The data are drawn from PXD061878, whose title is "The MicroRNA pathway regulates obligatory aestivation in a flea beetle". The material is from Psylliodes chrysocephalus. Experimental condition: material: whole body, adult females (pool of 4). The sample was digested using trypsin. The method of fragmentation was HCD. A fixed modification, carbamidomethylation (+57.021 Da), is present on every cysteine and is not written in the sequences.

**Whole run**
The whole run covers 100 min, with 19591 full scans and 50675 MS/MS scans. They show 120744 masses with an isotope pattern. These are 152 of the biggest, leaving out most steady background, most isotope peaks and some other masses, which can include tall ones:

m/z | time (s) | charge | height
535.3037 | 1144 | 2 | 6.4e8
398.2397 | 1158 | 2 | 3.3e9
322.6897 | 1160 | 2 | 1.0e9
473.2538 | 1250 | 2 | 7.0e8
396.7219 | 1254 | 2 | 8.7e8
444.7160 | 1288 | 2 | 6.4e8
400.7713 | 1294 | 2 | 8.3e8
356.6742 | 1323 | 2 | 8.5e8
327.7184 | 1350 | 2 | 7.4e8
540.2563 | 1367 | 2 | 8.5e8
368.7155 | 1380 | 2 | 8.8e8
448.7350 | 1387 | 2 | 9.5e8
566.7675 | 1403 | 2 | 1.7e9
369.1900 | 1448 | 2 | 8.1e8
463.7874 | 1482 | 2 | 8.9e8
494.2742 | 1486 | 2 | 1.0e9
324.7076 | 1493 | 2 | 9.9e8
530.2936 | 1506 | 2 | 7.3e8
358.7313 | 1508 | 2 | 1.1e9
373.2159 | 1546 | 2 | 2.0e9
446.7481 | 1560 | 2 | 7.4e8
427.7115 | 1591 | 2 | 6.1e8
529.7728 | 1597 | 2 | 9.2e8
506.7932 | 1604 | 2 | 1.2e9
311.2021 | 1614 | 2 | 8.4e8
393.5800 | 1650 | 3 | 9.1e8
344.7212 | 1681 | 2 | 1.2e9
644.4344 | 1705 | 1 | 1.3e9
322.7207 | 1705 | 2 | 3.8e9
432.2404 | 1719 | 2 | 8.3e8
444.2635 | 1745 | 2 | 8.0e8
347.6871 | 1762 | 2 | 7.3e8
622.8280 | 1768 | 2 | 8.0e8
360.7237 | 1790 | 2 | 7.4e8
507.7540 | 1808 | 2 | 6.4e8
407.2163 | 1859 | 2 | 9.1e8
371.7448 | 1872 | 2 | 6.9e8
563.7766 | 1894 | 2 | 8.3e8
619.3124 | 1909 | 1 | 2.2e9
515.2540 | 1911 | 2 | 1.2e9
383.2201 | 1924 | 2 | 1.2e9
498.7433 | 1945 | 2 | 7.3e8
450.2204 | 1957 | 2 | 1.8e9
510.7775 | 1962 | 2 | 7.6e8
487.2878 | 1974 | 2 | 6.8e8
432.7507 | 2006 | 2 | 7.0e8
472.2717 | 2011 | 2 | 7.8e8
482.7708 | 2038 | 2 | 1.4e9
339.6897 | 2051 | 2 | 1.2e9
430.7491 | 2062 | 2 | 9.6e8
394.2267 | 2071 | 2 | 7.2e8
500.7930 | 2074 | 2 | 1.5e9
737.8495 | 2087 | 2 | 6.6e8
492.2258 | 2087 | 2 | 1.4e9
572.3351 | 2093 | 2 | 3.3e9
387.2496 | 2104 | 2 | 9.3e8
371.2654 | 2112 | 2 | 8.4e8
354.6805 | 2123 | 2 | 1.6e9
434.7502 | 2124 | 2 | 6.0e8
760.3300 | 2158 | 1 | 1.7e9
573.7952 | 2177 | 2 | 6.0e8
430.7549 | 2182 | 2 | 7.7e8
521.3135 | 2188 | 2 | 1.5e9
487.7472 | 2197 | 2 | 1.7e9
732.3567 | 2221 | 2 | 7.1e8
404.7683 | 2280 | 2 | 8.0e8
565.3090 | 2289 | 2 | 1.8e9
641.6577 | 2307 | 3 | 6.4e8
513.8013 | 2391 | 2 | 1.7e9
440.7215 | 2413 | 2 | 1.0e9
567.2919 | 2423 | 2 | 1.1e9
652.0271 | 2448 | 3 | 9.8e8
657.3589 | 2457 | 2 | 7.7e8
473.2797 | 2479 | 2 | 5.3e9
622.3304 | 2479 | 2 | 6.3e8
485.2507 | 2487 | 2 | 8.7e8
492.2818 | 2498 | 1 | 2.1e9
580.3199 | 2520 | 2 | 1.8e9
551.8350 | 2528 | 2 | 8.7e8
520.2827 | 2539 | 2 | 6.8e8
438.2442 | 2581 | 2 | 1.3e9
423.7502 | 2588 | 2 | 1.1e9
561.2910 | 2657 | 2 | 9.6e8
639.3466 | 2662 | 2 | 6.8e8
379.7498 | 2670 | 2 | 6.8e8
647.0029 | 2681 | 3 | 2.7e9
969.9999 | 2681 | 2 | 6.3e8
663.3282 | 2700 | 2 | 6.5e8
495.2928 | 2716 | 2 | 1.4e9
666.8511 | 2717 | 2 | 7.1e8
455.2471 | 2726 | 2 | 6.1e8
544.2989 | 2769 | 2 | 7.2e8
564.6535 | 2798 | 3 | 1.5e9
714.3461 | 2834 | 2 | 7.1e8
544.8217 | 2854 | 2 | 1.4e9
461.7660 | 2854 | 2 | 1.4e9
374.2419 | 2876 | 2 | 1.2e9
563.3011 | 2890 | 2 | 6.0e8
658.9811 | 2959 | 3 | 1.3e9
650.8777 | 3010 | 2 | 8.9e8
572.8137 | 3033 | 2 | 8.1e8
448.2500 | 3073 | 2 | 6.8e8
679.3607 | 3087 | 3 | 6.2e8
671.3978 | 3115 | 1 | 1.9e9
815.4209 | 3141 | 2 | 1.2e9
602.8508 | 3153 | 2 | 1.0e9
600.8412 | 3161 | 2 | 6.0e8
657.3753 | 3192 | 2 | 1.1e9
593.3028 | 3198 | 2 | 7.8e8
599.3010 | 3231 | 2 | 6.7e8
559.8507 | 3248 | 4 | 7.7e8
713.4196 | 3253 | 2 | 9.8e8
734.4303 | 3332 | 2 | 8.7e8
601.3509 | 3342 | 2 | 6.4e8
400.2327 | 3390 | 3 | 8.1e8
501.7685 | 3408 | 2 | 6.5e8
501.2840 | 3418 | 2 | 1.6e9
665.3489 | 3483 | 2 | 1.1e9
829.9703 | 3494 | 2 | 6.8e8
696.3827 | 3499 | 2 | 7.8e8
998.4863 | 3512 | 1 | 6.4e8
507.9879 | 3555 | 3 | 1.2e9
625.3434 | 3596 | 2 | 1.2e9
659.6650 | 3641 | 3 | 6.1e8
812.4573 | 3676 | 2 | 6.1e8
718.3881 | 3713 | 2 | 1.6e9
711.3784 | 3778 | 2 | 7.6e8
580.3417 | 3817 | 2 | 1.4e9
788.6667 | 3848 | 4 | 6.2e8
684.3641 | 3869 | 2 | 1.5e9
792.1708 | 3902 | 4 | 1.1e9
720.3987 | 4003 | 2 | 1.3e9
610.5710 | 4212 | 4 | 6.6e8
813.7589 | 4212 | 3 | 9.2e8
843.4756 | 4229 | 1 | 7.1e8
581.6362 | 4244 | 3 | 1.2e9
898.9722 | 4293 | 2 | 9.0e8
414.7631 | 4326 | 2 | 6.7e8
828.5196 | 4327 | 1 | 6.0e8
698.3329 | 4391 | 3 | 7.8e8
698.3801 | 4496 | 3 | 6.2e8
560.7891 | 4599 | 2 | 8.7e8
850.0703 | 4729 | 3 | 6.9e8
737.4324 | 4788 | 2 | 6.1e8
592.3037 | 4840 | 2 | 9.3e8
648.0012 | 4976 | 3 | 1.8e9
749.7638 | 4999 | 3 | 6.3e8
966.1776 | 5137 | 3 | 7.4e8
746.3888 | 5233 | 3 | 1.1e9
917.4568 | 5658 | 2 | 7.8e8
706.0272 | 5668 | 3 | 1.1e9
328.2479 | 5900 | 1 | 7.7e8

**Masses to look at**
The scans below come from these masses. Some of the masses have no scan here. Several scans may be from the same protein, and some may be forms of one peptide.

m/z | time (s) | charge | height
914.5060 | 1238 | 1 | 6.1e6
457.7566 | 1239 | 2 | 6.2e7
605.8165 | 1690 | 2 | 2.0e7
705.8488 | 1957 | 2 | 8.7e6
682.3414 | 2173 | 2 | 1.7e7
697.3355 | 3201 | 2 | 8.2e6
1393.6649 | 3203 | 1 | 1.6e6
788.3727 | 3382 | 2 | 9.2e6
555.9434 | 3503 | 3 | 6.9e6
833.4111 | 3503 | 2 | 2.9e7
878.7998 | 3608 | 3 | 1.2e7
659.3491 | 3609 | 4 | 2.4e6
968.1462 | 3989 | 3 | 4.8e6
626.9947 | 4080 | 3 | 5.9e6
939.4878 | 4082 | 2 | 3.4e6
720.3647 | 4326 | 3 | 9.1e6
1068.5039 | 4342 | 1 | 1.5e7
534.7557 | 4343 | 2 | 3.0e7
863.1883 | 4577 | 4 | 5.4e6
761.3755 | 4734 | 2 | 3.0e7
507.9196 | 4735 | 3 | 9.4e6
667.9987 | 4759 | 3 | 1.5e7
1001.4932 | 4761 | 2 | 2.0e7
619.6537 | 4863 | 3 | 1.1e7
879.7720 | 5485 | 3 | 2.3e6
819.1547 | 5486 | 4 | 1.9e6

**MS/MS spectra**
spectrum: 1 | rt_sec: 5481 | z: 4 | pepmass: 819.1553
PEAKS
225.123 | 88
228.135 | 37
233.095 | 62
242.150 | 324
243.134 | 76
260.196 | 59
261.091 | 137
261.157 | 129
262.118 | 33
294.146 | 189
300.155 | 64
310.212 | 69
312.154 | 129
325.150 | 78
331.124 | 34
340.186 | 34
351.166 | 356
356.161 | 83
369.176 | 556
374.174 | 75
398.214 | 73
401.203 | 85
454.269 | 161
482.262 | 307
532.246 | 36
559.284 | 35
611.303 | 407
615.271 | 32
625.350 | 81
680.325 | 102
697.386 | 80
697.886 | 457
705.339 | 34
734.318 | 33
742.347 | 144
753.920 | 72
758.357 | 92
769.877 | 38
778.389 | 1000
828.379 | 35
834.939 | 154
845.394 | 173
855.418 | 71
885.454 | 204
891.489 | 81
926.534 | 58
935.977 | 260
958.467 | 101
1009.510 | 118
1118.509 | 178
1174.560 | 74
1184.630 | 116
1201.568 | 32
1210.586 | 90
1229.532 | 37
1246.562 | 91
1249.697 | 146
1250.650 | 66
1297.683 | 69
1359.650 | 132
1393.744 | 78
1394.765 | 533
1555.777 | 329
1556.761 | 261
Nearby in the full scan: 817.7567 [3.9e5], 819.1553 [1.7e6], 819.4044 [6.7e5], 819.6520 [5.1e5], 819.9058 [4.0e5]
Shortlist:
1. [-17.0265]-QVTGLEMIASENFTTLPVLQCLSSCLHNK	confident, 99%
Annotation:
- y2, 261.157
- y3, 398.214
- y6, 758.357
- y7, 845.394
- y8, 958.467
- y9, 1118.509
- y10, 1246.562
- y11, 1359.650
- y11^2+, 680.325
- y13, 1555.777
- y13^2+, 778.389
- y14^2+, 834.939
- y15^2+, 885.454
- y16^2+, 935.977
- y17^2+, 1009.510
- y20^2+, 1174.560
- b3, 312.154
- b4, 369.176
- b5, 482.262
- b6, 611.303
- b7, 742.347
- b8, 855.418
- y7-17, 828.379
- y10-17, 1229.532
- y10-17^2+, 615.271
- y13-17^2+, 769.877
- y21-17^2+, 1201.568
- b3-18, 294.146
- b4-18, 351.166
- a5, 454.269
- int. LE-18, 225.123
- int. EM-28, 233.095
- int. LQ, 242.150
- int. LE, 243.134
- int. EM, 261.091
- int. NF, 262.118
- int. GLE, 300.155
- int. LPV, 310.212
- int. SEN, 331.124
- int. LEM-18, 356.161
- int. LEM, 374.174
- int. TGLE, 401.203

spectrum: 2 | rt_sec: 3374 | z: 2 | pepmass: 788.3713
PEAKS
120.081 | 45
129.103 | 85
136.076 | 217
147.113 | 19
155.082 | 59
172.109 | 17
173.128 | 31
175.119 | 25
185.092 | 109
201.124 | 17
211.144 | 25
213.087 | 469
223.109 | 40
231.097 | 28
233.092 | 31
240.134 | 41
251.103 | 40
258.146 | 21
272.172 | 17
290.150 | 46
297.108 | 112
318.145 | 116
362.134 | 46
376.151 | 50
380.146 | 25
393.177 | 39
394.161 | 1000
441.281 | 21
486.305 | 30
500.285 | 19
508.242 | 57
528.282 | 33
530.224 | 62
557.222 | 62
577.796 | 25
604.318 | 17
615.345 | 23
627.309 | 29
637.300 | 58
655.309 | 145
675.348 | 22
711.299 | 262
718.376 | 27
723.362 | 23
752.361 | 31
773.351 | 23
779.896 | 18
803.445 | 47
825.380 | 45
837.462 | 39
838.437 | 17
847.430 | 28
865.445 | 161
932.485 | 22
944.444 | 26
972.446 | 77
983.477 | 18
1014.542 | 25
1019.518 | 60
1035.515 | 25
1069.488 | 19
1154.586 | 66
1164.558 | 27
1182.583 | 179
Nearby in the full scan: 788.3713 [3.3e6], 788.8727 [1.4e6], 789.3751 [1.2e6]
Shortlist:
1. YSEKFPLPGYPDY	confident, 99%
Annotation:
- y2, 297.108
- y3, 394.161
- y4, 557.222
- y6, 711.299
- b2, 251.103
- b3, 380.146
- b4, 508.242
- b5, 655.309
- b6, 752.361
- b7, 865.445
- b9, 1019.518
- b10, 1182.583
- y3-18, 376.151
- b2-18, 233.092
- b3-18, 362.134
- b5-18, 637.300
- b7-18, 847.430
- a2, 223.109
- a10, 1154.586
- int. PG, 155.082
- int. PD-28, 185.092
- int. PL, 211.144
- int. PD, 213.087
- int. EK-18, 240.134
- int. EK, 258.146
- int. PGY, 318.145
- int. KFPL, 486.305
- int. PLPGY, 528.282
- int. PGYPD, 530.224
- Imm-F, 120.081
- Imm-Y, 136.076

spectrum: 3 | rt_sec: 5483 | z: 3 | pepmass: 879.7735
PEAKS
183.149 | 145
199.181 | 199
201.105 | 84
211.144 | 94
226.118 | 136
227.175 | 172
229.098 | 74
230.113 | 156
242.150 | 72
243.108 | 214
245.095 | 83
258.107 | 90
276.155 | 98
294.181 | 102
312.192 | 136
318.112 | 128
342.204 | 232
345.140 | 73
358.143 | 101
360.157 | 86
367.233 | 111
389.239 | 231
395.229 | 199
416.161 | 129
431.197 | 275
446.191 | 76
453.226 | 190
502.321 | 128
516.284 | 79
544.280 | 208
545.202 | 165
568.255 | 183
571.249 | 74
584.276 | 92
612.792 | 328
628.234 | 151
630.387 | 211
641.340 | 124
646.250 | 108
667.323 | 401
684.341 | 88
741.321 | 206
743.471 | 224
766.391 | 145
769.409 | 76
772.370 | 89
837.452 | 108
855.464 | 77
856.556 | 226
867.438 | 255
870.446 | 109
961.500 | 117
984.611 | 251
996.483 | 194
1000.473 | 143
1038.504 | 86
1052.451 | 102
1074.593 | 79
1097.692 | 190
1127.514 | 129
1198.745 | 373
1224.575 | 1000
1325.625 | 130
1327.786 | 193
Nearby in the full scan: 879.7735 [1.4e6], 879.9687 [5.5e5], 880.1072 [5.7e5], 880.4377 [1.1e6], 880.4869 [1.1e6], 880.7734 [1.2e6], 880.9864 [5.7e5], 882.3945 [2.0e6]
Shortlist:
1. ILDMAPITITDQTPMETVVDMFR	confident, 99%
Annotation:
- y3, 453.226
- y4, 568.255
- y5, 667.323
- y6, 766.391
- y7, 867.438
- y8, 996.483
- y9, 1127.514
- y10, 1224.575
- y10^2+, 612.792
- y11, 1325.625
- b2, 227.175
- b3, 342.204
- b5, 544.280
- b8, 855.464
- y18-18^2+, 1038.504
- b8-18, 837.452
- a2, 199.181
- a5, 516.284
- int. PIT-18, 294.181
- int. PIT, 312.192
- int. DMA, 318.112
- int. TDQ, 345.140
- int. PME, 358.143
- int. LDM, 360.157
- int. LDMA, 431.197
- int. TDQT, 446.191

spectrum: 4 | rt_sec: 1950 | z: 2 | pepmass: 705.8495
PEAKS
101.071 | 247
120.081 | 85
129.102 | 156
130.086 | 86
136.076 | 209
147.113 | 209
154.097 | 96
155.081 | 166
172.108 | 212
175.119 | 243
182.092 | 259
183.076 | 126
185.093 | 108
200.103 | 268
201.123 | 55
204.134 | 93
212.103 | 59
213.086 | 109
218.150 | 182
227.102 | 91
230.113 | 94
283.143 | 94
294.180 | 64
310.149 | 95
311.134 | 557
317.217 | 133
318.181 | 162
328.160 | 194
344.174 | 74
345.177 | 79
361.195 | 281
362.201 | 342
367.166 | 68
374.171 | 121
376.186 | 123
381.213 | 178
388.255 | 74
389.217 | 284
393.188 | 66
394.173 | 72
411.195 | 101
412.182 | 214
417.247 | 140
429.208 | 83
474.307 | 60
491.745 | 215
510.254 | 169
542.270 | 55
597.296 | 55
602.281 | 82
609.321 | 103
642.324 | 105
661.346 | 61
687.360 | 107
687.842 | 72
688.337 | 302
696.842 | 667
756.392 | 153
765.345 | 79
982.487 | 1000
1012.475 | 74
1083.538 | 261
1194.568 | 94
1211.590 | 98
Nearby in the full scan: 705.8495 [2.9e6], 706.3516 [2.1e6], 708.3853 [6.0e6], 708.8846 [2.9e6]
Shortlist:
1. QAQTPEFVEYAK	confident, 99%
Annotation:
- y1, 147.113
- y2, 218.150
- y3, 381.213
- y4, 510.254
- y5, 609.321
- y6, 756.392
- y8, 982.487
- y8^2+, 491.745
- y9, 1083.538
- y9^2+, 542.270
- y10, 1211.590
- b2, 200.103
- b3, 328.160
- b4, 429.208
- y1-18, 129.102
- y1-17, 130.086
- y2-17, 201.123
- y10-17, 1194.568
- y10-18^2+, 597.296
- b2-18, 182.092
- b2-17, 183.076
- b3-18, 310.149
- b3-17, 311.134
- b4-18, 411.195
- b4-17, 412.182
- b9-18, 1012.475
- a1, 101.071
- a2, 172.108
- precursor-18^2+, 696.842
- int. QT-18, 212.103
- int. PE, 227.102
- int. QT, 230.113
- int. PEF, 374.171
- int. EFV, 376.186
- int. PEFVE, 602.281
- int. PEFVEY, 765.345
- Imm-F, 120.081
- Imm-Y, 136.076

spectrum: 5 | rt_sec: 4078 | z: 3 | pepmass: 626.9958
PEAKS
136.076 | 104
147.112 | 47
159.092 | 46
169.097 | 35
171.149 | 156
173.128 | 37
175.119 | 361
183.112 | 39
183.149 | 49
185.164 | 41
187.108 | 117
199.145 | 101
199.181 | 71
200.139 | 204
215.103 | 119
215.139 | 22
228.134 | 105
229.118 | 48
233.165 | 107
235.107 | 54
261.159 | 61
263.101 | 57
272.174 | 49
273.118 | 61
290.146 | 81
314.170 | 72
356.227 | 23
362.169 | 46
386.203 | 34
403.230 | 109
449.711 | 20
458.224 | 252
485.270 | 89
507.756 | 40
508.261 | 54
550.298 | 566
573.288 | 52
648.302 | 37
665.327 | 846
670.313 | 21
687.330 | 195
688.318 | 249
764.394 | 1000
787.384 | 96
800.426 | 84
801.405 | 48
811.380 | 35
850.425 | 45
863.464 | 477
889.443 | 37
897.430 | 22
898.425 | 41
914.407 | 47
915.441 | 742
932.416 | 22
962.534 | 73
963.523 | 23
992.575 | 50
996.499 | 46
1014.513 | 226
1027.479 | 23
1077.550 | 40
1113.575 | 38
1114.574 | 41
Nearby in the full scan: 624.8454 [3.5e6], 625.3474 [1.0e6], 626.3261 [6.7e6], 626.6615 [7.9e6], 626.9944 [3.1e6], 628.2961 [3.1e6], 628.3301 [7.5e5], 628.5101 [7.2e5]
Shortlist:
1. NLKESDIDVVVDFIDR picked at isotope +2	confident, 99%
Annotation:
- y1, 175.119
- y2, 290.146
- y3, 403.230
- y4, 550.298
- y5, 665.327
- y6, 764.394
- y7, 863.464
- y8, 962.534
- y9, 1077.550
- b2, 228.134
- b3, 356.227
- b4, 485.270
- b6, 687.330
- b7, 800.426
- b8, 915.441
- b8^2+, 458.224
- b9, 1014.513
- b9^2+, 507.756
- b10, 1113.575
- y2-17, 273.118
- y3-17, 386.203
- y5-17, 648.302
- b6-17, 670.313
- b8-18, 897.430
- b8-17, 898.425
- b8-17^2+, 449.711
- b9-18, 996.499
- a2, 200.139
- int. VV-28, 171.149
- int. DV-28, 187.108
- int. VV, 199.145
- int. DV, 215.103
- int. DI, 229.118
- int. FI-28, 233.165
- int. DF-28, 235.107
- int. FI, 261.159
- int. DF, 263.101
- int. DVV, 314.170
- int. VDF, 362.169
- b9^2+ iso1, 508.261
- b10 iso1, 1114.574

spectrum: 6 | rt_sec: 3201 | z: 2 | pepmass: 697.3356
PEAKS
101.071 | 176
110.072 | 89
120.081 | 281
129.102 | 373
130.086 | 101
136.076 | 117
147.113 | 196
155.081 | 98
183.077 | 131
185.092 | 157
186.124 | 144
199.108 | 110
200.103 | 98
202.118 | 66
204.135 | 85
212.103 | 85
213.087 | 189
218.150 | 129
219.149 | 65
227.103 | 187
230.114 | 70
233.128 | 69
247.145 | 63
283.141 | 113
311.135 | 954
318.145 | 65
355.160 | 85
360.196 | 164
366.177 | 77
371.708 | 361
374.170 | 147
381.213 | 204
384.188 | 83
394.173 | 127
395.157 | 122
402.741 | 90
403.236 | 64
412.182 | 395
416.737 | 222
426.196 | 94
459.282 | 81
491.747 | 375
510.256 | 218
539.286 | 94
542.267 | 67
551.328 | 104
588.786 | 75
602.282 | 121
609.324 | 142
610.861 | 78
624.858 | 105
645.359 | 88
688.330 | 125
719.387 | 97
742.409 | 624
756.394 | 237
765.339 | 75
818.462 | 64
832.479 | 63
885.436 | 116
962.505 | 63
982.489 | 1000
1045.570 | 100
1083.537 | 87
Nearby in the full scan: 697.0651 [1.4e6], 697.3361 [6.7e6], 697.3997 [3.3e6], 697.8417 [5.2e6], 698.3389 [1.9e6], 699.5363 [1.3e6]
Relative to scan 4, this peptide measures about 17.03 Da lighter. The peaks in common include that scan's y3, y4, y5, y6, y8, y8^2+, y9 and y9^2+. Shifted by that mass: scan 4's b2 to 183.077, b3 to 311.135, b4 to 412.182.
Shortlist:
1. [-17.0265]-QAQTPEFVEYAK	confident, 99%
Annotation:
- y1, 147.113
- y2, 218.150
- y3, 381.213
- y4, 510.256
- y5, 609.324
- y6, 756.394
- y7, 885.436
- y8, 982.489
- y8^2+, 491.747
- y9, 1083.537
- y9^2+, 542.267
- b2, 183.077
- b3, 311.135
- b4, 412.182
- y1-18, 129.102
- y1-17, 130.086
- b4-18, 394.173
- b4-17, 395.157
- a2, 155.081
- a3, 283.141
- a4, 384.188
- precursor-18^2+, 688.330
- int. TP, 199.108
- int. AQ, 200.103
- int. QT-28, 202.118
- int. QT-18, 212.103
- int. FV-28, 219.149
- int. PE, 227.103
- int. QT, 230.114
- int. FV, 247.145
- int. PEF, 374.170
- int. PEFVE, 602.282
- Imm-Q, 101.071
- Imm-F, 120.081
- Imm-Y, 136.076

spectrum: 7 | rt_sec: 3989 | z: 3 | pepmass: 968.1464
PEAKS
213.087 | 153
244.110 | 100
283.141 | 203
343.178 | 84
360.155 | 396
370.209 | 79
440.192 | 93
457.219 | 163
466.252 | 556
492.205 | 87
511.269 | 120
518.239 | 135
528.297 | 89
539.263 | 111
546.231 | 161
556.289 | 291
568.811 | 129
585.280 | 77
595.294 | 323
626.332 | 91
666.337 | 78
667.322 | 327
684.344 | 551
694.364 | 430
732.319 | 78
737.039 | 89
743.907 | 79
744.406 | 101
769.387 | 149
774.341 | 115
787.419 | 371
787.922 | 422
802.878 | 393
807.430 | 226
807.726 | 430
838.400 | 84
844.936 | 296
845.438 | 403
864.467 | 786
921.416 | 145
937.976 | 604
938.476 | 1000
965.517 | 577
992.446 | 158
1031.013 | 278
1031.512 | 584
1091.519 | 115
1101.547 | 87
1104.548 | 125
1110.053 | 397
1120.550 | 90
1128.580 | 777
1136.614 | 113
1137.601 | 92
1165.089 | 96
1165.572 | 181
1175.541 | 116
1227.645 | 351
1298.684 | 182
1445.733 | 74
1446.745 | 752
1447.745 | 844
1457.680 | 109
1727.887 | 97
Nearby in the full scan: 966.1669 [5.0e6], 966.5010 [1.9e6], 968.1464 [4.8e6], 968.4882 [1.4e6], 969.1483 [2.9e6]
Shortlist:
1. WGVNVQPYSGSPANFAVYTGIVEPHGR	confident, 99%
Annotation:
- y4, 466.252
- y5, 595.294
- y6, 694.364
- y8, 864.467
- y9, 965.517
- y10, 1128.580
- y11, 1227.645
- y12, 1298.684
- y16, 1727.887
- y21^2+, 1110.053
- b2, 244.110
- b3, 343.178
- b4, 457.219
- b5, 556.289
- b6, 684.344
- b11, 1175.541
- b14, 1457.680
- y22-17^2+, 1165.572
- b4-17, 440.192
- b5-17, 539.263
- b6-18, 666.337
- b6-17, 667.322
- a5, 528.297
- int. PAN, 283.141
- int. GVNV, 370.209
- int. PYSGS, 492.205

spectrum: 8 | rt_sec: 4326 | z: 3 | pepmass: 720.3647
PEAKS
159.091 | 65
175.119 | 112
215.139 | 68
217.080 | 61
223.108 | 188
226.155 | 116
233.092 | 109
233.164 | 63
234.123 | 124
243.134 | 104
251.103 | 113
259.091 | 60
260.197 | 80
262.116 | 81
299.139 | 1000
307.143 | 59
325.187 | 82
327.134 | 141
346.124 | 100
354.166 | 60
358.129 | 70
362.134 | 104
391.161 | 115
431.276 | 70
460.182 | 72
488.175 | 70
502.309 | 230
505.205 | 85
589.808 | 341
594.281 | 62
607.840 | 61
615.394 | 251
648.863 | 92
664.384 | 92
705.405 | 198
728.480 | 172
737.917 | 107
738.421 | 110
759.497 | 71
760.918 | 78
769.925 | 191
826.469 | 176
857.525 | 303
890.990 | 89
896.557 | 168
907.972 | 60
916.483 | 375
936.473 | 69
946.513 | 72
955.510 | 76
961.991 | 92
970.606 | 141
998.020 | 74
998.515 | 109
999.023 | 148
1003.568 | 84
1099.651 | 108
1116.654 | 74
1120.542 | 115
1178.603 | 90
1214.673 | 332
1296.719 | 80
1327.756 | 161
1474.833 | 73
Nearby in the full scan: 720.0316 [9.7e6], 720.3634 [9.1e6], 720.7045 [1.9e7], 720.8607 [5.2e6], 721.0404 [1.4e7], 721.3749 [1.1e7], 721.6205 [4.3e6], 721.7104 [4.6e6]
Shortlist:
1. YYGGNEFIDEIEILAQKR picked at isotope +1	confident, 99%
Annotation:
- y1, 175.119
- y3, 431.276
- y4, 502.309
- y5, 615.394
- y6, 728.480
- y7, 857.525
- y8, 970.606
- y9, 1099.651
- y10, 1214.673
- y10^2+, 607.840
- y11, 1327.756
- y11^2+, 664.384
- y12, 1474.833
- y12^2+, 737.917
- y16^2+, 916.483
- y17^2+, 998.020
- b2, 327.134
- y16-17^2+, 907.972
- a2, 299.139
- int. EI-28, 215.139
- int. EI, 243.134
- int. NEF, 391.161
- y12^2+ iso1, 738.421
- y17^2+ iso1, 998.515
- y17^2+ iso2, 999.023

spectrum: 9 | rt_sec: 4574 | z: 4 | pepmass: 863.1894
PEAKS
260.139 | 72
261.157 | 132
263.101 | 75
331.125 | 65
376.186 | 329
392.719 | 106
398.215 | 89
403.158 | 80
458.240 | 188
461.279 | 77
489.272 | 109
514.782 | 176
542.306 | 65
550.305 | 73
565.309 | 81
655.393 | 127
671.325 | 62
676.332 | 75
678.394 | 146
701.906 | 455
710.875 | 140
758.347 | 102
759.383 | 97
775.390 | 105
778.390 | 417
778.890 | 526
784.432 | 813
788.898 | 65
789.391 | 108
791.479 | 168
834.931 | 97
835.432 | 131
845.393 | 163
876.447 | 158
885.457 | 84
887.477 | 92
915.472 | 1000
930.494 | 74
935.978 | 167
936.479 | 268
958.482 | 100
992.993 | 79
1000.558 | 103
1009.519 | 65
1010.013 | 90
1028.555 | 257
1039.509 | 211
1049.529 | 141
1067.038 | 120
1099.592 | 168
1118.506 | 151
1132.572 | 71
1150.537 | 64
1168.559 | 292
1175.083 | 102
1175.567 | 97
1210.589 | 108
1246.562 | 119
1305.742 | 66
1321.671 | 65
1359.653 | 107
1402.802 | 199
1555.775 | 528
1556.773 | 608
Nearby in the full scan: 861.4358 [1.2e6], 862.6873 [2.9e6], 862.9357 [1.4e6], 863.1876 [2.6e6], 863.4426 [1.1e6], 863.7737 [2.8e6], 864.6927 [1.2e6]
Shortlist:
1. RQVTGLEMIASENFTTLPVLQCLSSCLHNK picked at isotope +3	fairly confident, 85%
2. RQVTGLEMIASEN[+0.9840]FTTLPVLQCLSSCLHNK picked at isotope +2	doubtful, 15%
The 1 Da shift has two readings: isotope or deamidation.
Annotation for the leading candidate:
- y2, 261.157
- y3, 398.215
- y5, 671.325
- y7, 845.393
- y8, 958.482
- y9, 1118.506
- y10, 1246.562
- y11, 1359.653
- y13, 1555.775
- y13^2+, 778.390
- y14^2+, 834.931
- y15^2+, 885.457
- y16^2+, 935.978
- y17^2+, 1009.519
- b5, 542.306
- b6, 655.393
- b7, 784.432
- b7^2+, 392.719
- b8, 915.472
- b8^2+, 458.240
- b9, 1028.555
- b9^2+, 514.782
- b10, 1099.592
- b10^2+, 550.305
- b14^2+, 788.898
- y15-18^2+, 876.447
- a8, 887.477
- a9, 1000.558
- int. SEN, 331.125
- y13^2+ iso1, 778.890
- y14^2+ iso1, 835.432
- y16^2+ iso1, 936.479
- y17^2+ iso1, 1010.013
- y13 iso1, 1556.773

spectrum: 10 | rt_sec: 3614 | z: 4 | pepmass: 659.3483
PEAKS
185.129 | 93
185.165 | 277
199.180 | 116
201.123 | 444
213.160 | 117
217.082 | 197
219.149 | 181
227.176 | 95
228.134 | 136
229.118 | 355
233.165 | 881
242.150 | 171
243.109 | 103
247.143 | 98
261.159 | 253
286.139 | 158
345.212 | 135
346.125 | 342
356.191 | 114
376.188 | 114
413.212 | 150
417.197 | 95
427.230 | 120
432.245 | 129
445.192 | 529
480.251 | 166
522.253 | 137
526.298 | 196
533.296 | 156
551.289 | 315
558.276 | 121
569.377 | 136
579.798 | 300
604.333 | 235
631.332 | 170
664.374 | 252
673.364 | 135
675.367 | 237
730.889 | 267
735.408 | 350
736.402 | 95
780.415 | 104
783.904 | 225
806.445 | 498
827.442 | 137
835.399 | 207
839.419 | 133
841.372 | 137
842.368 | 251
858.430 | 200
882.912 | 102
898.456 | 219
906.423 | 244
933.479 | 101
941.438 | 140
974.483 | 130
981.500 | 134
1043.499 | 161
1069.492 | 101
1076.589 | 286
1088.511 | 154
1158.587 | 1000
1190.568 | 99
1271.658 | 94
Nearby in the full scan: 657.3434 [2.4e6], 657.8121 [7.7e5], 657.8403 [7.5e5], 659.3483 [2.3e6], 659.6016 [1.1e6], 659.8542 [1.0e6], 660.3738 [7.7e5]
Shortlist:
1. INQAVFPGLQGGPHNNAIAAIATTMK	confident, 99%
Annotation:
- y4, 480.251
- y5, 551.289
- y6, 664.374
- y7, 735.408
- y8, 806.445
- y16^2+, 783.904
- y20^2+, 981.500
- b2, 228.134
- b3, 356.191
- b4, 427.230
- b5, 526.298
- b6, 673.364
- b8, 827.442
- b17^2+, 858.430
- y17-17^2+, 839.419
- int. QGG, 243.109
- int. NQAV, 413.212

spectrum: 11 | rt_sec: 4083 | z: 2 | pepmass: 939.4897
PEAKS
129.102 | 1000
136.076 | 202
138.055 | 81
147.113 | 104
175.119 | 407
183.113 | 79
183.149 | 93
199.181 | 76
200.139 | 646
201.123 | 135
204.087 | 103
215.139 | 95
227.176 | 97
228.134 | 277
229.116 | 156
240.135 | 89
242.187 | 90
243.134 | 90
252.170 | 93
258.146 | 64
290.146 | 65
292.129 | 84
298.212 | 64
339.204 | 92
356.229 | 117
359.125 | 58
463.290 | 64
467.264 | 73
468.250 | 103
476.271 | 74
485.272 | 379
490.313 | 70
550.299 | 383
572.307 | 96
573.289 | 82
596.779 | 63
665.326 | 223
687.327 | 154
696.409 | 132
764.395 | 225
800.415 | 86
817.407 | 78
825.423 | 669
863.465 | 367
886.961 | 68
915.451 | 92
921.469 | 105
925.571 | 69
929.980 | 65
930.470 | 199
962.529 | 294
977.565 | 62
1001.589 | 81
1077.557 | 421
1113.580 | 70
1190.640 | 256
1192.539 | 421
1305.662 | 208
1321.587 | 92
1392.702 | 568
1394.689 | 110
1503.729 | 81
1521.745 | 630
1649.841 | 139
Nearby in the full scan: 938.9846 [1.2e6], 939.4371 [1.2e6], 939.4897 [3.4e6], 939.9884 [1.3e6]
Shortlist:
1. NLKESDIDVVVDFIDR picked at isotope +1	confident, 99%
Annotation:
- y1, 175.119
- y2, 290.146
- y4, 550.299
- y5, 665.326
- y6, 764.395
- y7, 863.465
- y8, 962.529
- y9, 1077.557
- y10, 1190.640
- y11, 1305.662
- y12, 1392.702
- y13, 1521.745
- y14, 1649.841
- y14^2+, 825.423
- b2, 228.134
- b3, 356.229
- b4, 485.272
- b5, 572.307
- b6, 687.327
- b7, 800.415
- b8, 915.451
- b10, 1113.580
- y13-18, 1503.729
- b3-17, 339.204
- b4-18, 467.264
- b4-17, 468.250
- a2, 200.139
- precursor-18^2+, 929.980
- precursor-17^2+, 930.470
- int. DI-28, 201.123
- int. DI, 229.116
- int. KE-18, 240.135
- int. LK, 242.187
- int. KE, 258.146
- int. VVV, 298.212

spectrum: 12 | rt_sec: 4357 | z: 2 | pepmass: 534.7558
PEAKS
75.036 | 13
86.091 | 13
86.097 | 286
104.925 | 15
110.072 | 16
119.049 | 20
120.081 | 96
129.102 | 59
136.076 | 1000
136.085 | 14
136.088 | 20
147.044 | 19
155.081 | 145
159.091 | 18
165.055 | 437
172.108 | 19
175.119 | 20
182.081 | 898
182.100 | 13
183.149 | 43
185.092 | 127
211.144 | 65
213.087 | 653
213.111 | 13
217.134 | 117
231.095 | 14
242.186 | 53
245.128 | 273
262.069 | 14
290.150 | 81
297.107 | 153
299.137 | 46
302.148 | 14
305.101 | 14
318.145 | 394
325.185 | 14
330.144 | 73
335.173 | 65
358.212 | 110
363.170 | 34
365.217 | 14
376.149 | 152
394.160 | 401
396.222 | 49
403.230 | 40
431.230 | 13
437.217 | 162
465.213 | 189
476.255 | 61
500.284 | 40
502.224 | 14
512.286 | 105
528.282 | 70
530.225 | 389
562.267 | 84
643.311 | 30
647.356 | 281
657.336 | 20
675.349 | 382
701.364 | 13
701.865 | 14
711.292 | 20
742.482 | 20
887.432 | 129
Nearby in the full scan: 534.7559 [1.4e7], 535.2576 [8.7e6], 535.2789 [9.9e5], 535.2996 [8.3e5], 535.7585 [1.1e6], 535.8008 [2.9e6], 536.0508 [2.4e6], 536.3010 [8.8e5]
Relative to scan 2, this peptide measures about 507.23 Da lighter. Recurring here: that scan's y2, y3 and y6. Moved by the same mass: that scan's b6 to 245.128 (b2 here), b7 to 358.212 (b3 here), b9 to 512.286 (b5 here), b10 to 675.349 (b6 here).
Shortlist:
1. FPLPGYPDY	confident, 99%
Annotation:
- y1, 182.081
- y2, 297.107
- y3, 394.160
- y6, 711.292
- b2, 245.128
- b3, 358.212
- b5, 512.286
- b6, 675.349
- b8, 887.432
- y3-18, 376.149
- b6-18, 657.336
- a2, 217.134
- a6, 647.356
- int. PG, 155.081
- int. PL-28, 183.149
- int. PD-28, 185.092
- int. PL, 211.144
- int. PD, 213.087
- int. PGY, 318.145
- int. PLPG, 365.217
- int. LPGY, 431.230
- int. PLPGY, 528.282
- int. PGYPD, 530.225
- Imm-L/I, 86.097
- Imm-F, 120.081
- Imm-Y, 136.076

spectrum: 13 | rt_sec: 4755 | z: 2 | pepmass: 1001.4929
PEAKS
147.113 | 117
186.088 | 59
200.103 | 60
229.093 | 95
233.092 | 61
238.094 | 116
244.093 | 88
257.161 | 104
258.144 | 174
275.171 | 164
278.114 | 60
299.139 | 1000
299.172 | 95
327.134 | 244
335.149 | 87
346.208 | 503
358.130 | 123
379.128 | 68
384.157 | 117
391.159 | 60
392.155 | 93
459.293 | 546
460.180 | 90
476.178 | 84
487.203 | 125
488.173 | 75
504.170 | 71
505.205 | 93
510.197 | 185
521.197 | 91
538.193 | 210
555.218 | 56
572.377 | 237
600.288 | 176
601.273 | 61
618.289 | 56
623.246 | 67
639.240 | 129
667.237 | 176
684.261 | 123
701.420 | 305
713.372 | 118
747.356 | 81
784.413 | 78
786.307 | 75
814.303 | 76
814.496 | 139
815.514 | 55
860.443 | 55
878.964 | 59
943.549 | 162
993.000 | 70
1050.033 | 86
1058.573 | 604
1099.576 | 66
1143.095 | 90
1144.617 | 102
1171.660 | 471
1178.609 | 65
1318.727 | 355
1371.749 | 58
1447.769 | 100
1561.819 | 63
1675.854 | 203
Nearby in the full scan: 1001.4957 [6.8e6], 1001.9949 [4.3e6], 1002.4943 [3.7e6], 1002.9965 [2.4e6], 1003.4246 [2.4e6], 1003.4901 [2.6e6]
Shortlist:
1. YYGGNEFIDEIEILAQK	confident, 99%
Annotation:
- y1, 147.113
- y2, 275.171
- y3, 346.208
- y4, 459.293
- y5, 572.377
- y6, 701.420
- y7, 814.496
- y8, 943.549
- y9, 1058.573
- y10, 1171.660
- y11, 1318.727
- y12, 1447.769
- y13, 1561.819
- y15, 1675.854
- b2, 327.134
- b3, 384.157
- b5, 555.218
- b6, 684.261
- y2-18, 257.161
- y2-17, 258.144
- b5-17, 538.193
- b6-17, 667.237
- b7-17, 814.303
- a2, 299.139
- int. AQ, 200.103
- int. GGN, 229.093
- int. NE, 244.093
- int. YGG, 278.114
- int. NEF, 391.159
- int. YGGN, 392.155
- int. DEIE, 487.203

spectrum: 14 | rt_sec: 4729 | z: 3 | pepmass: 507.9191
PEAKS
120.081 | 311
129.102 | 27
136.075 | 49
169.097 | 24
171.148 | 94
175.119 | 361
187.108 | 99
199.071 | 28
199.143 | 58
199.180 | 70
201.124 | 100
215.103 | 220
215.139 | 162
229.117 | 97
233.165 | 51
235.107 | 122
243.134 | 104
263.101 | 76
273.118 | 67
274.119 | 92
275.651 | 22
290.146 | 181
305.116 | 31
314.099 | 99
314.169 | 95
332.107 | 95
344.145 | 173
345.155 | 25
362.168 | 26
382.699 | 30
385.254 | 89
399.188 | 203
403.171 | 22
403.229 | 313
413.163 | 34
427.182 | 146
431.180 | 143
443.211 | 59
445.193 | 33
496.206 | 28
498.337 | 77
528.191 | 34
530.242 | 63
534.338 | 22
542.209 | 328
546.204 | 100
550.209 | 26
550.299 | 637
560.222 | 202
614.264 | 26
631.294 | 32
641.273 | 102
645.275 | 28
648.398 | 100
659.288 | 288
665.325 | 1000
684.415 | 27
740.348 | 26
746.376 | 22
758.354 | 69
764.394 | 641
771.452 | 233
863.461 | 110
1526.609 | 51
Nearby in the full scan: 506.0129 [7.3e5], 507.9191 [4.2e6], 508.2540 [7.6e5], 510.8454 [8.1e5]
Shortlist:
1. ESDIDVVVDFIDR	confident, 99%
Annotation:
- y1, 175.119
- y2, 290.146
- y3, 403.229
- y4, 550.299
- y4^2+, 275.651
- y5, 665.325
- y6, 764.394
- y6^2+, 382.699
- y7, 863.461
- b3, 332.107
- b4, 445.193
- b5, 560.222
- b6, 659.288
- b7, 758.354
- y2-17, 273.118
- y6-18, 746.376
- b2-18, 199.071
- b3-18, 314.099
- b4-18, 427.182
- b5-18, 542.209
- b6-18, 641.273
- b7-18, 740.348
- a6, 631.294
- int. VV-28, 171.148
- int. DV-28, 187.108
- int. VV, 199.143
- int. DI-28, 201.124
- int. DV, 215.103
- int. DI, 229.117
- int. DF-28, 235.107
- int. DF, 263.101
- int. DVV, 314.169
- int. DID, 344.145
- int. VDF, 362.168
- int. SDID, 431.180
- int. DIDV, 443.211
- Imm-F, 120.081

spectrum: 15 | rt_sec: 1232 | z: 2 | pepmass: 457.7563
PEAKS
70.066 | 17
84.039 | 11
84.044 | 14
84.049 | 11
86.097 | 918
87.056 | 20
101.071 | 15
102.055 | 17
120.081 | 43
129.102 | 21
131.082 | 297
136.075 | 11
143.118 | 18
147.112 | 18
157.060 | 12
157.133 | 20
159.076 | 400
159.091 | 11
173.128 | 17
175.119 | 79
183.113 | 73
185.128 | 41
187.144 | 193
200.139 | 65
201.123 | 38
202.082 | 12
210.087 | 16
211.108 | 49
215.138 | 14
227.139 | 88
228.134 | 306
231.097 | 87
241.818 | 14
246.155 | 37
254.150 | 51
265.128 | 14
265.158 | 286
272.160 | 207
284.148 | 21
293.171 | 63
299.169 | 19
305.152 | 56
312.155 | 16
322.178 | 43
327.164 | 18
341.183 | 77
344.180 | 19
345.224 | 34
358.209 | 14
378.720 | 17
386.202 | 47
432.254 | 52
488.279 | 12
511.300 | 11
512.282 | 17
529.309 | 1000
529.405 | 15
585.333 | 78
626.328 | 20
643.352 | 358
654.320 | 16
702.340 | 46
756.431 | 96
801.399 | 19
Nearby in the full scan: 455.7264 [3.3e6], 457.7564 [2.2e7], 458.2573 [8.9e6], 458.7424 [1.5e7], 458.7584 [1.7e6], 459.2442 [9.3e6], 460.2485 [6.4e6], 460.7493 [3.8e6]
Shortlist:
1. SALNPSGIR	confident, 99%
Annotation:
- y1, 175.119
- y3, 345.224
- y4, 432.254
- y5, 529.309
- y5^2+, 265.158
- y6, 643.352
- y6^2+, 322.178
- y7, 756.431
- y7^2+, 378.720
- b2, 159.076
- b3, 272.160
- b4, 386.202
- y5-18, 511.300
- y5-17, 512.282
- y6-17, 626.328
- b3-18, 254.150
- a2, 131.082
- a4, 358.209
- int. AL-28, 157.133
- int. AL, 185.128
- int. LN-28, 200.139
- int. LN, 228.134
- int. ALN, 299.169
- Imm-P, 70.066
- Imm-L/I, 86.097
- Imm-N, 87.056

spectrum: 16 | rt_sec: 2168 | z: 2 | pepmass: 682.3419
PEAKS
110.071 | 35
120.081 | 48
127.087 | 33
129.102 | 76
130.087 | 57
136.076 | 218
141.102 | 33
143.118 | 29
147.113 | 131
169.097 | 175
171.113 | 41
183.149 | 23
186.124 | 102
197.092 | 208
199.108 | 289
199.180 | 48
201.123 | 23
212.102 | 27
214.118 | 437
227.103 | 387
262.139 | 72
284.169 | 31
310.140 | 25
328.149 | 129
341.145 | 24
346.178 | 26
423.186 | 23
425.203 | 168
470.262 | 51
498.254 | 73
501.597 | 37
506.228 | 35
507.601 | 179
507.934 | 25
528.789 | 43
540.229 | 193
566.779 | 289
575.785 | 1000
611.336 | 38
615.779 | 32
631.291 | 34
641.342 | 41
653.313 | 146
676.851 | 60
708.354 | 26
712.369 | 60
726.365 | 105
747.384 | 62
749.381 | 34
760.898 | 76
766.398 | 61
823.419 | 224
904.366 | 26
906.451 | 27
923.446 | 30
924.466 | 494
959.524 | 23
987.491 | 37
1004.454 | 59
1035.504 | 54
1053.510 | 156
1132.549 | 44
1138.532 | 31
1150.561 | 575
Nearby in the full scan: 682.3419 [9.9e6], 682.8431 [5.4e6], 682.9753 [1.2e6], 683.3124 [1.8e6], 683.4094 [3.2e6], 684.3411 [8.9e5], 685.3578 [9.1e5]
Shortlist:
1. VNPETGLIDYDK	confident, 99%
Annotation:
- y1, 147.113
- y2, 262.139
- y3, 425.203
- y4, 540.229
- y5, 653.313
- y6, 766.398
- y7, 823.419
- y8, 924.466
- y9, 1053.510
- y10, 1150.561
- y10^2+, 575.785
- b2, 214.118
- y1-18, 129.102
- y1-17, 130.087
- y8-18, 906.451
- y9-18, 1035.504
- y10-18, 1132.549
- y10-18^2+, 566.779
- b2-17, 197.092
- b4-17, 423.186
- a2, 186.124
- int. GL-28, 143.118
- int. GL, 171.113
- int. PE-28, 199.108
- int. NP, 212.102
- int. PE, 227.103
- int. PET-18, 310.140
- int. PET, 328.149
- int. NPE, 341.145
- int. PETGL, 498.254
- int. PETGLI, 611.336
- Imm-Y, 136.076

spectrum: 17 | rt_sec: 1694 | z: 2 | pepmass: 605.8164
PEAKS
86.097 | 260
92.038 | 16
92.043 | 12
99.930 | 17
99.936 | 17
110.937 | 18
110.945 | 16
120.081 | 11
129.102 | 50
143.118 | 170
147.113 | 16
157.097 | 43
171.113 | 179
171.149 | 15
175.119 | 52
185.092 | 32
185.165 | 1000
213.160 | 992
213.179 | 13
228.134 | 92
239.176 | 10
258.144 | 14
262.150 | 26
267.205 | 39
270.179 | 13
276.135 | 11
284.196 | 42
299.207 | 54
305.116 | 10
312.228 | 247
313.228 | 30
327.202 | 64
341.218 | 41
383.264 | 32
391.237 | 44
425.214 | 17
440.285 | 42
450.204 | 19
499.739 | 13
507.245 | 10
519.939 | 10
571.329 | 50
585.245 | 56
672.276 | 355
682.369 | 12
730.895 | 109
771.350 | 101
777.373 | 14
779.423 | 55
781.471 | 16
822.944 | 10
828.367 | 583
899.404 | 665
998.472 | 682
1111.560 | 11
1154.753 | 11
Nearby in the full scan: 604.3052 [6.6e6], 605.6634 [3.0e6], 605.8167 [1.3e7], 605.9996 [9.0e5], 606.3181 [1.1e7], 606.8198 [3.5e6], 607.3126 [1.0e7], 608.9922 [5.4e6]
Shortlist:
1. VIVAGVSCYSR	confident, 99%
Annotation:
- y1, 175.119
- y2, 262.150
- y3, 425.214
- y4, 585.245
- y5, 672.276
- y6, 771.350
- y7, 828.367
- y8, 899.404
- y8^2+, 450.204
- y9, 998.472
- y9^2+, 499.739
- y10, 1111.560
- b2, 213.160
- b3, 312.228
- b4, 383.264
- b5, 440.285
- a2, 185.165
- int. GV-28, 129.102
- int. VA-28, 143.118
- int. GV, 157.097
- int. VA, 171.113
- int. VAG, 228.134
- int. IVA, 284.196
- int. VAGV, 327.202
- int. IVAG, 341.218
- Imm-L/I, 86.097

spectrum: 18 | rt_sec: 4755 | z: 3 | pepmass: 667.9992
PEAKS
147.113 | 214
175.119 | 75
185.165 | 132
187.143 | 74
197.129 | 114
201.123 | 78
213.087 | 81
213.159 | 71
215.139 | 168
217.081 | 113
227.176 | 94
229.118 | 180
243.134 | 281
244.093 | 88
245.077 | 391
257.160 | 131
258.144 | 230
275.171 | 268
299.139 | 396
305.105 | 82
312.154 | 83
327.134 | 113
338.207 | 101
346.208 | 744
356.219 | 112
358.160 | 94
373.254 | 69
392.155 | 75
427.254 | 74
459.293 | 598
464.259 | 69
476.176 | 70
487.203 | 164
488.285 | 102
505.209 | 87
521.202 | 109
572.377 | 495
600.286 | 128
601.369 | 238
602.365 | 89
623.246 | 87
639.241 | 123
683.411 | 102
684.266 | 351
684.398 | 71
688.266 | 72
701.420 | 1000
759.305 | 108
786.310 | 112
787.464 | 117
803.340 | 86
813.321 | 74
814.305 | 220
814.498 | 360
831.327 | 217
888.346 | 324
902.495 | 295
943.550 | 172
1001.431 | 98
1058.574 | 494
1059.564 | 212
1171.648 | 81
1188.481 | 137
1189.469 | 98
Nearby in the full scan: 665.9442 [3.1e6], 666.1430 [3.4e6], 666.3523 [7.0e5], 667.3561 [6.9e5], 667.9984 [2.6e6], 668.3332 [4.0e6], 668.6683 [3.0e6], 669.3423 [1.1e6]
Same neutral mass as scan 13, in a different charge state and at about the same time. The peaks in common include that scan's y3, y4, y5, y6, y7, y8, y9 and y10.
Shortlist:
1. YYGGNEFIDEIEILAQK	confident, 99%
Annotation:
- y1, 147.113
- y2, 275.171
- y3, 346.208
- y4, 459.293
- y5, 572.377
- y6, 701.420
- y7, 814.498
- y8, 943.550
- y9, 1058.574
- y10, 1171.648
- b2, 327.134
- b6, 684.266
- b7, 831.327
- b10, 1188.481
- y2-18, 257.160
- y2-17, 258.144
- y6-18, 683.411
- y6-17, 684.398
- b7-18, 813.321
- b7-17, 814.305
- a2, 299.139
- a7, 803.340
- int. ID-28, 201.123
- int. EI-28, 215.139
- int. DE-28, 217.081
- int. IL, 227.176
- int. ID, 229.118
- int. EI, 243.134
- int. NE, 244.093
- int. DE, 245.077
- int. IEI-18, 338.207
- int. IEI, 356.219
- int. IDE, 358.160
- int. YGGN, 392.155
- int. EILA, 427.254
- int. DEIE, 487.203

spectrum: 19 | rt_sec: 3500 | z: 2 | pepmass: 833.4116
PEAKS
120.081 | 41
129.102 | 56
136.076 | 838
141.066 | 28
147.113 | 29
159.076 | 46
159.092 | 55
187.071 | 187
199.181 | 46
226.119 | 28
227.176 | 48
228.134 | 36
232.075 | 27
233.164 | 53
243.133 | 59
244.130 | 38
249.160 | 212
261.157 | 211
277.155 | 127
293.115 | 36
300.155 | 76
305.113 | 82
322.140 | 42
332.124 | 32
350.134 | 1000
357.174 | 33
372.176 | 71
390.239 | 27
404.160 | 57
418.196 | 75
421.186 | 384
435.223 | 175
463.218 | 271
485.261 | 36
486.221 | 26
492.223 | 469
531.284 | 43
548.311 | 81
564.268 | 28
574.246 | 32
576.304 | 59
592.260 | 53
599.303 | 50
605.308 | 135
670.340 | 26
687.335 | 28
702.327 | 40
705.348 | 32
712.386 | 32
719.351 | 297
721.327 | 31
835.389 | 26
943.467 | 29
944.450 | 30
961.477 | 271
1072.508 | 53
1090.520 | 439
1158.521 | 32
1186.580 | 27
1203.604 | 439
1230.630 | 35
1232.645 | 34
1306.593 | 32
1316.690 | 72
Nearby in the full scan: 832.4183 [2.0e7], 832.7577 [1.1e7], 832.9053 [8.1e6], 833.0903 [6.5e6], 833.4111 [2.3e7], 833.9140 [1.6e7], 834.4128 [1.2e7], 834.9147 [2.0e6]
Shortlist:
1. GEYILEEINIACNK	confident, 99%
Annotation:
- y1, 147.113
- y2, 261.157
- y3, 421.186
- y4, 492.223
- y5, 605.308
- y6, 719.351
- y8, 961.477
- y9, 1090.520
- y10, 1203.604
- y11, 1316.690
- b2, 187.071
- b3, 350.134
- b4, 463.218
- b5, 576.304
- b6, 705.348
- y1-18, 129.102
- y2-17, 244.130
- y3-17, 404.160
- y6-17, 702.327
- y8-18, 943.467
- y8-17, 944.450
- y9-18, 1072.508
- y10-17, 1186.580
- b3-18, 332.124
- b6-18, 687.335
- a2, 159.076
- a3, 322.140
- a4, 435.223
- a5, 548.311
- int. IL-28, 199.181
- int. IL, 227.176
- int. IN, 228.134
- int. AC, 232.075
- int. LE, 243.133
- int. YI-28, 249.160
- int. YI, 277.155
- int. EY, 293.115
- int. EIN, 357.174
- int. LEE, 372.176
- int. YIL, 390.239
- int. ILEE, 485.261
- int. EEIN, 486.221
- Imm-Y, 136.076

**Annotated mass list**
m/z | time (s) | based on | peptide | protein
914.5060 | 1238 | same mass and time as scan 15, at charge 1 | SALNPSGIR | Serine hydroxymethyltransferase (A0A9P0CFD9)
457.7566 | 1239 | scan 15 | SALNPSGIR | Serine hydroxymethyltransferase (A0A9P0CFD9)
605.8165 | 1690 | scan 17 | VIVAGVSCYSR | Serine hydroxymethyltransferase (A0A9P0CFD9)
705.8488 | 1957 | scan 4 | QAQTPEFVEYAK | Serine hydroxymethyltransferase (A0A9P0CFD9)
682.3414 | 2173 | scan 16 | VNPETGLIDYDK | Serine hydroxymethyltransferase (A0A9P0CFD9)
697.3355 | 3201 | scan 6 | [-17.0265]-QAQTPEFVEYAK | Serine hydroxymethyltransferase (A0A9P0CFD9)
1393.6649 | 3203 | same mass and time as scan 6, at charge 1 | [-17.0265]-QAQTPEFVEYAK | Serine hydroxymethyltransferase (A0A9P0CFD9)
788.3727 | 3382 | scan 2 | YSEKFPLPGYPDY | Serine hydroxymethyltransferase (A0A9P0CFD9)
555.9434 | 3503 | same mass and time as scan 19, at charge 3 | GEYILEEINIACNK | Serine hydroxymethyltransferase (A0A9P0CFD9)
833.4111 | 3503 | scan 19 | GEYILEEINIACNK | Serine hydroxymethyltransferase (A0A9P0CFD9)
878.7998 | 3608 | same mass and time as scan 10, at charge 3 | INQAVFPGLQGGPHNNAIAAIATTMK | Serine hydroxymethyltransferase (A0A9P0CFD9)
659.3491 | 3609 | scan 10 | INQAVFPGLQGGPHNNAIAAIATTMK | Serine hydroxymethyltransferase (A0A9P0CFD9)
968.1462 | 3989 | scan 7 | WGVNVQPYSGSPANFAVYTGIVEPHGR | Serine hydroxymethyltransferase (A0A9P0CFD9)
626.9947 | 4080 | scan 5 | NLKESDIDVVVDFIDR picked at isotope +2 | Serine hydroxymethyltransferase (A0A9P0CFD9)
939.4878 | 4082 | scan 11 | NLKESDIDVVVDFIDR picked at isotope +1 | Serine hydroxymethyltransferase (A0A9P0CFD9)
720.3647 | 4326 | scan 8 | YYGGNEFIDEIEILAQKR picked at isotope +1 | Serine hydroxymethyltransferase (A0A9P0CFD9)
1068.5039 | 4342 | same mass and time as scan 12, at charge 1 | FPLPGYPDY | Serine hydroxymethyltransferase (A0A9P0CFD9)
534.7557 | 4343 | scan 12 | FPLPGYPDY | Serine hydroxymethyltransferase (A0A9P0CFD9)
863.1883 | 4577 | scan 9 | RQVTGLEMIASENFTTLPVLQCLSSCLHNK picked at isotope +3 | Serine hydroxymethyltransferase (A0A9P0CFD9)
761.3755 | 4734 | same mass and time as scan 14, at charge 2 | ESDIDVVVDFIDR | Serine hydroxymethyltransferase (A0A9P0CFD9)
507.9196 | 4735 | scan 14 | ESDIDVVVDFIDR | Serine hydroxymethyltransferase (A0A9P0CFD9)
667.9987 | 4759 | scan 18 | YYGGNEFIDEIEILAQK | Serine hydroxymethyltransferase (A0A9P0CFD9)
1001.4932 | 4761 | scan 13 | YYGGNEFIDEIEILAQK | Serine hydroxymethyltransferase (A0A9P0CFD9)
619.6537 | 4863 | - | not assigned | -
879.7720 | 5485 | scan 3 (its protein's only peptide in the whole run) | ILDMAPITITDQTPMETVVDMFR | Chloride channel protein (A0A9P0G7U7) (rests on one peptide)
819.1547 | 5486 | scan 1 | [-17.0265]-QVTGLEMIASENFTTLPVLQCLSSCLHNK | Serine hydroxymethyltransferase (A0A9P0CFD9)

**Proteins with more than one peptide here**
- Scans 1, 2, 4, 5, 6, 7, 8, 9, 10, 11, 12, 13, 14, 15, 16, 17, 18 and 19: 15 peptides of Serine hydroxymethyltransferase (PSYICH_LOCUS1901, A0A9P0CFD9). These scans cover residues 63-92, 102-119, 131-157, 194-205, 217-227, 311-348, 392-405, 413-421, 431-446 and 489-501 of its 501 residues.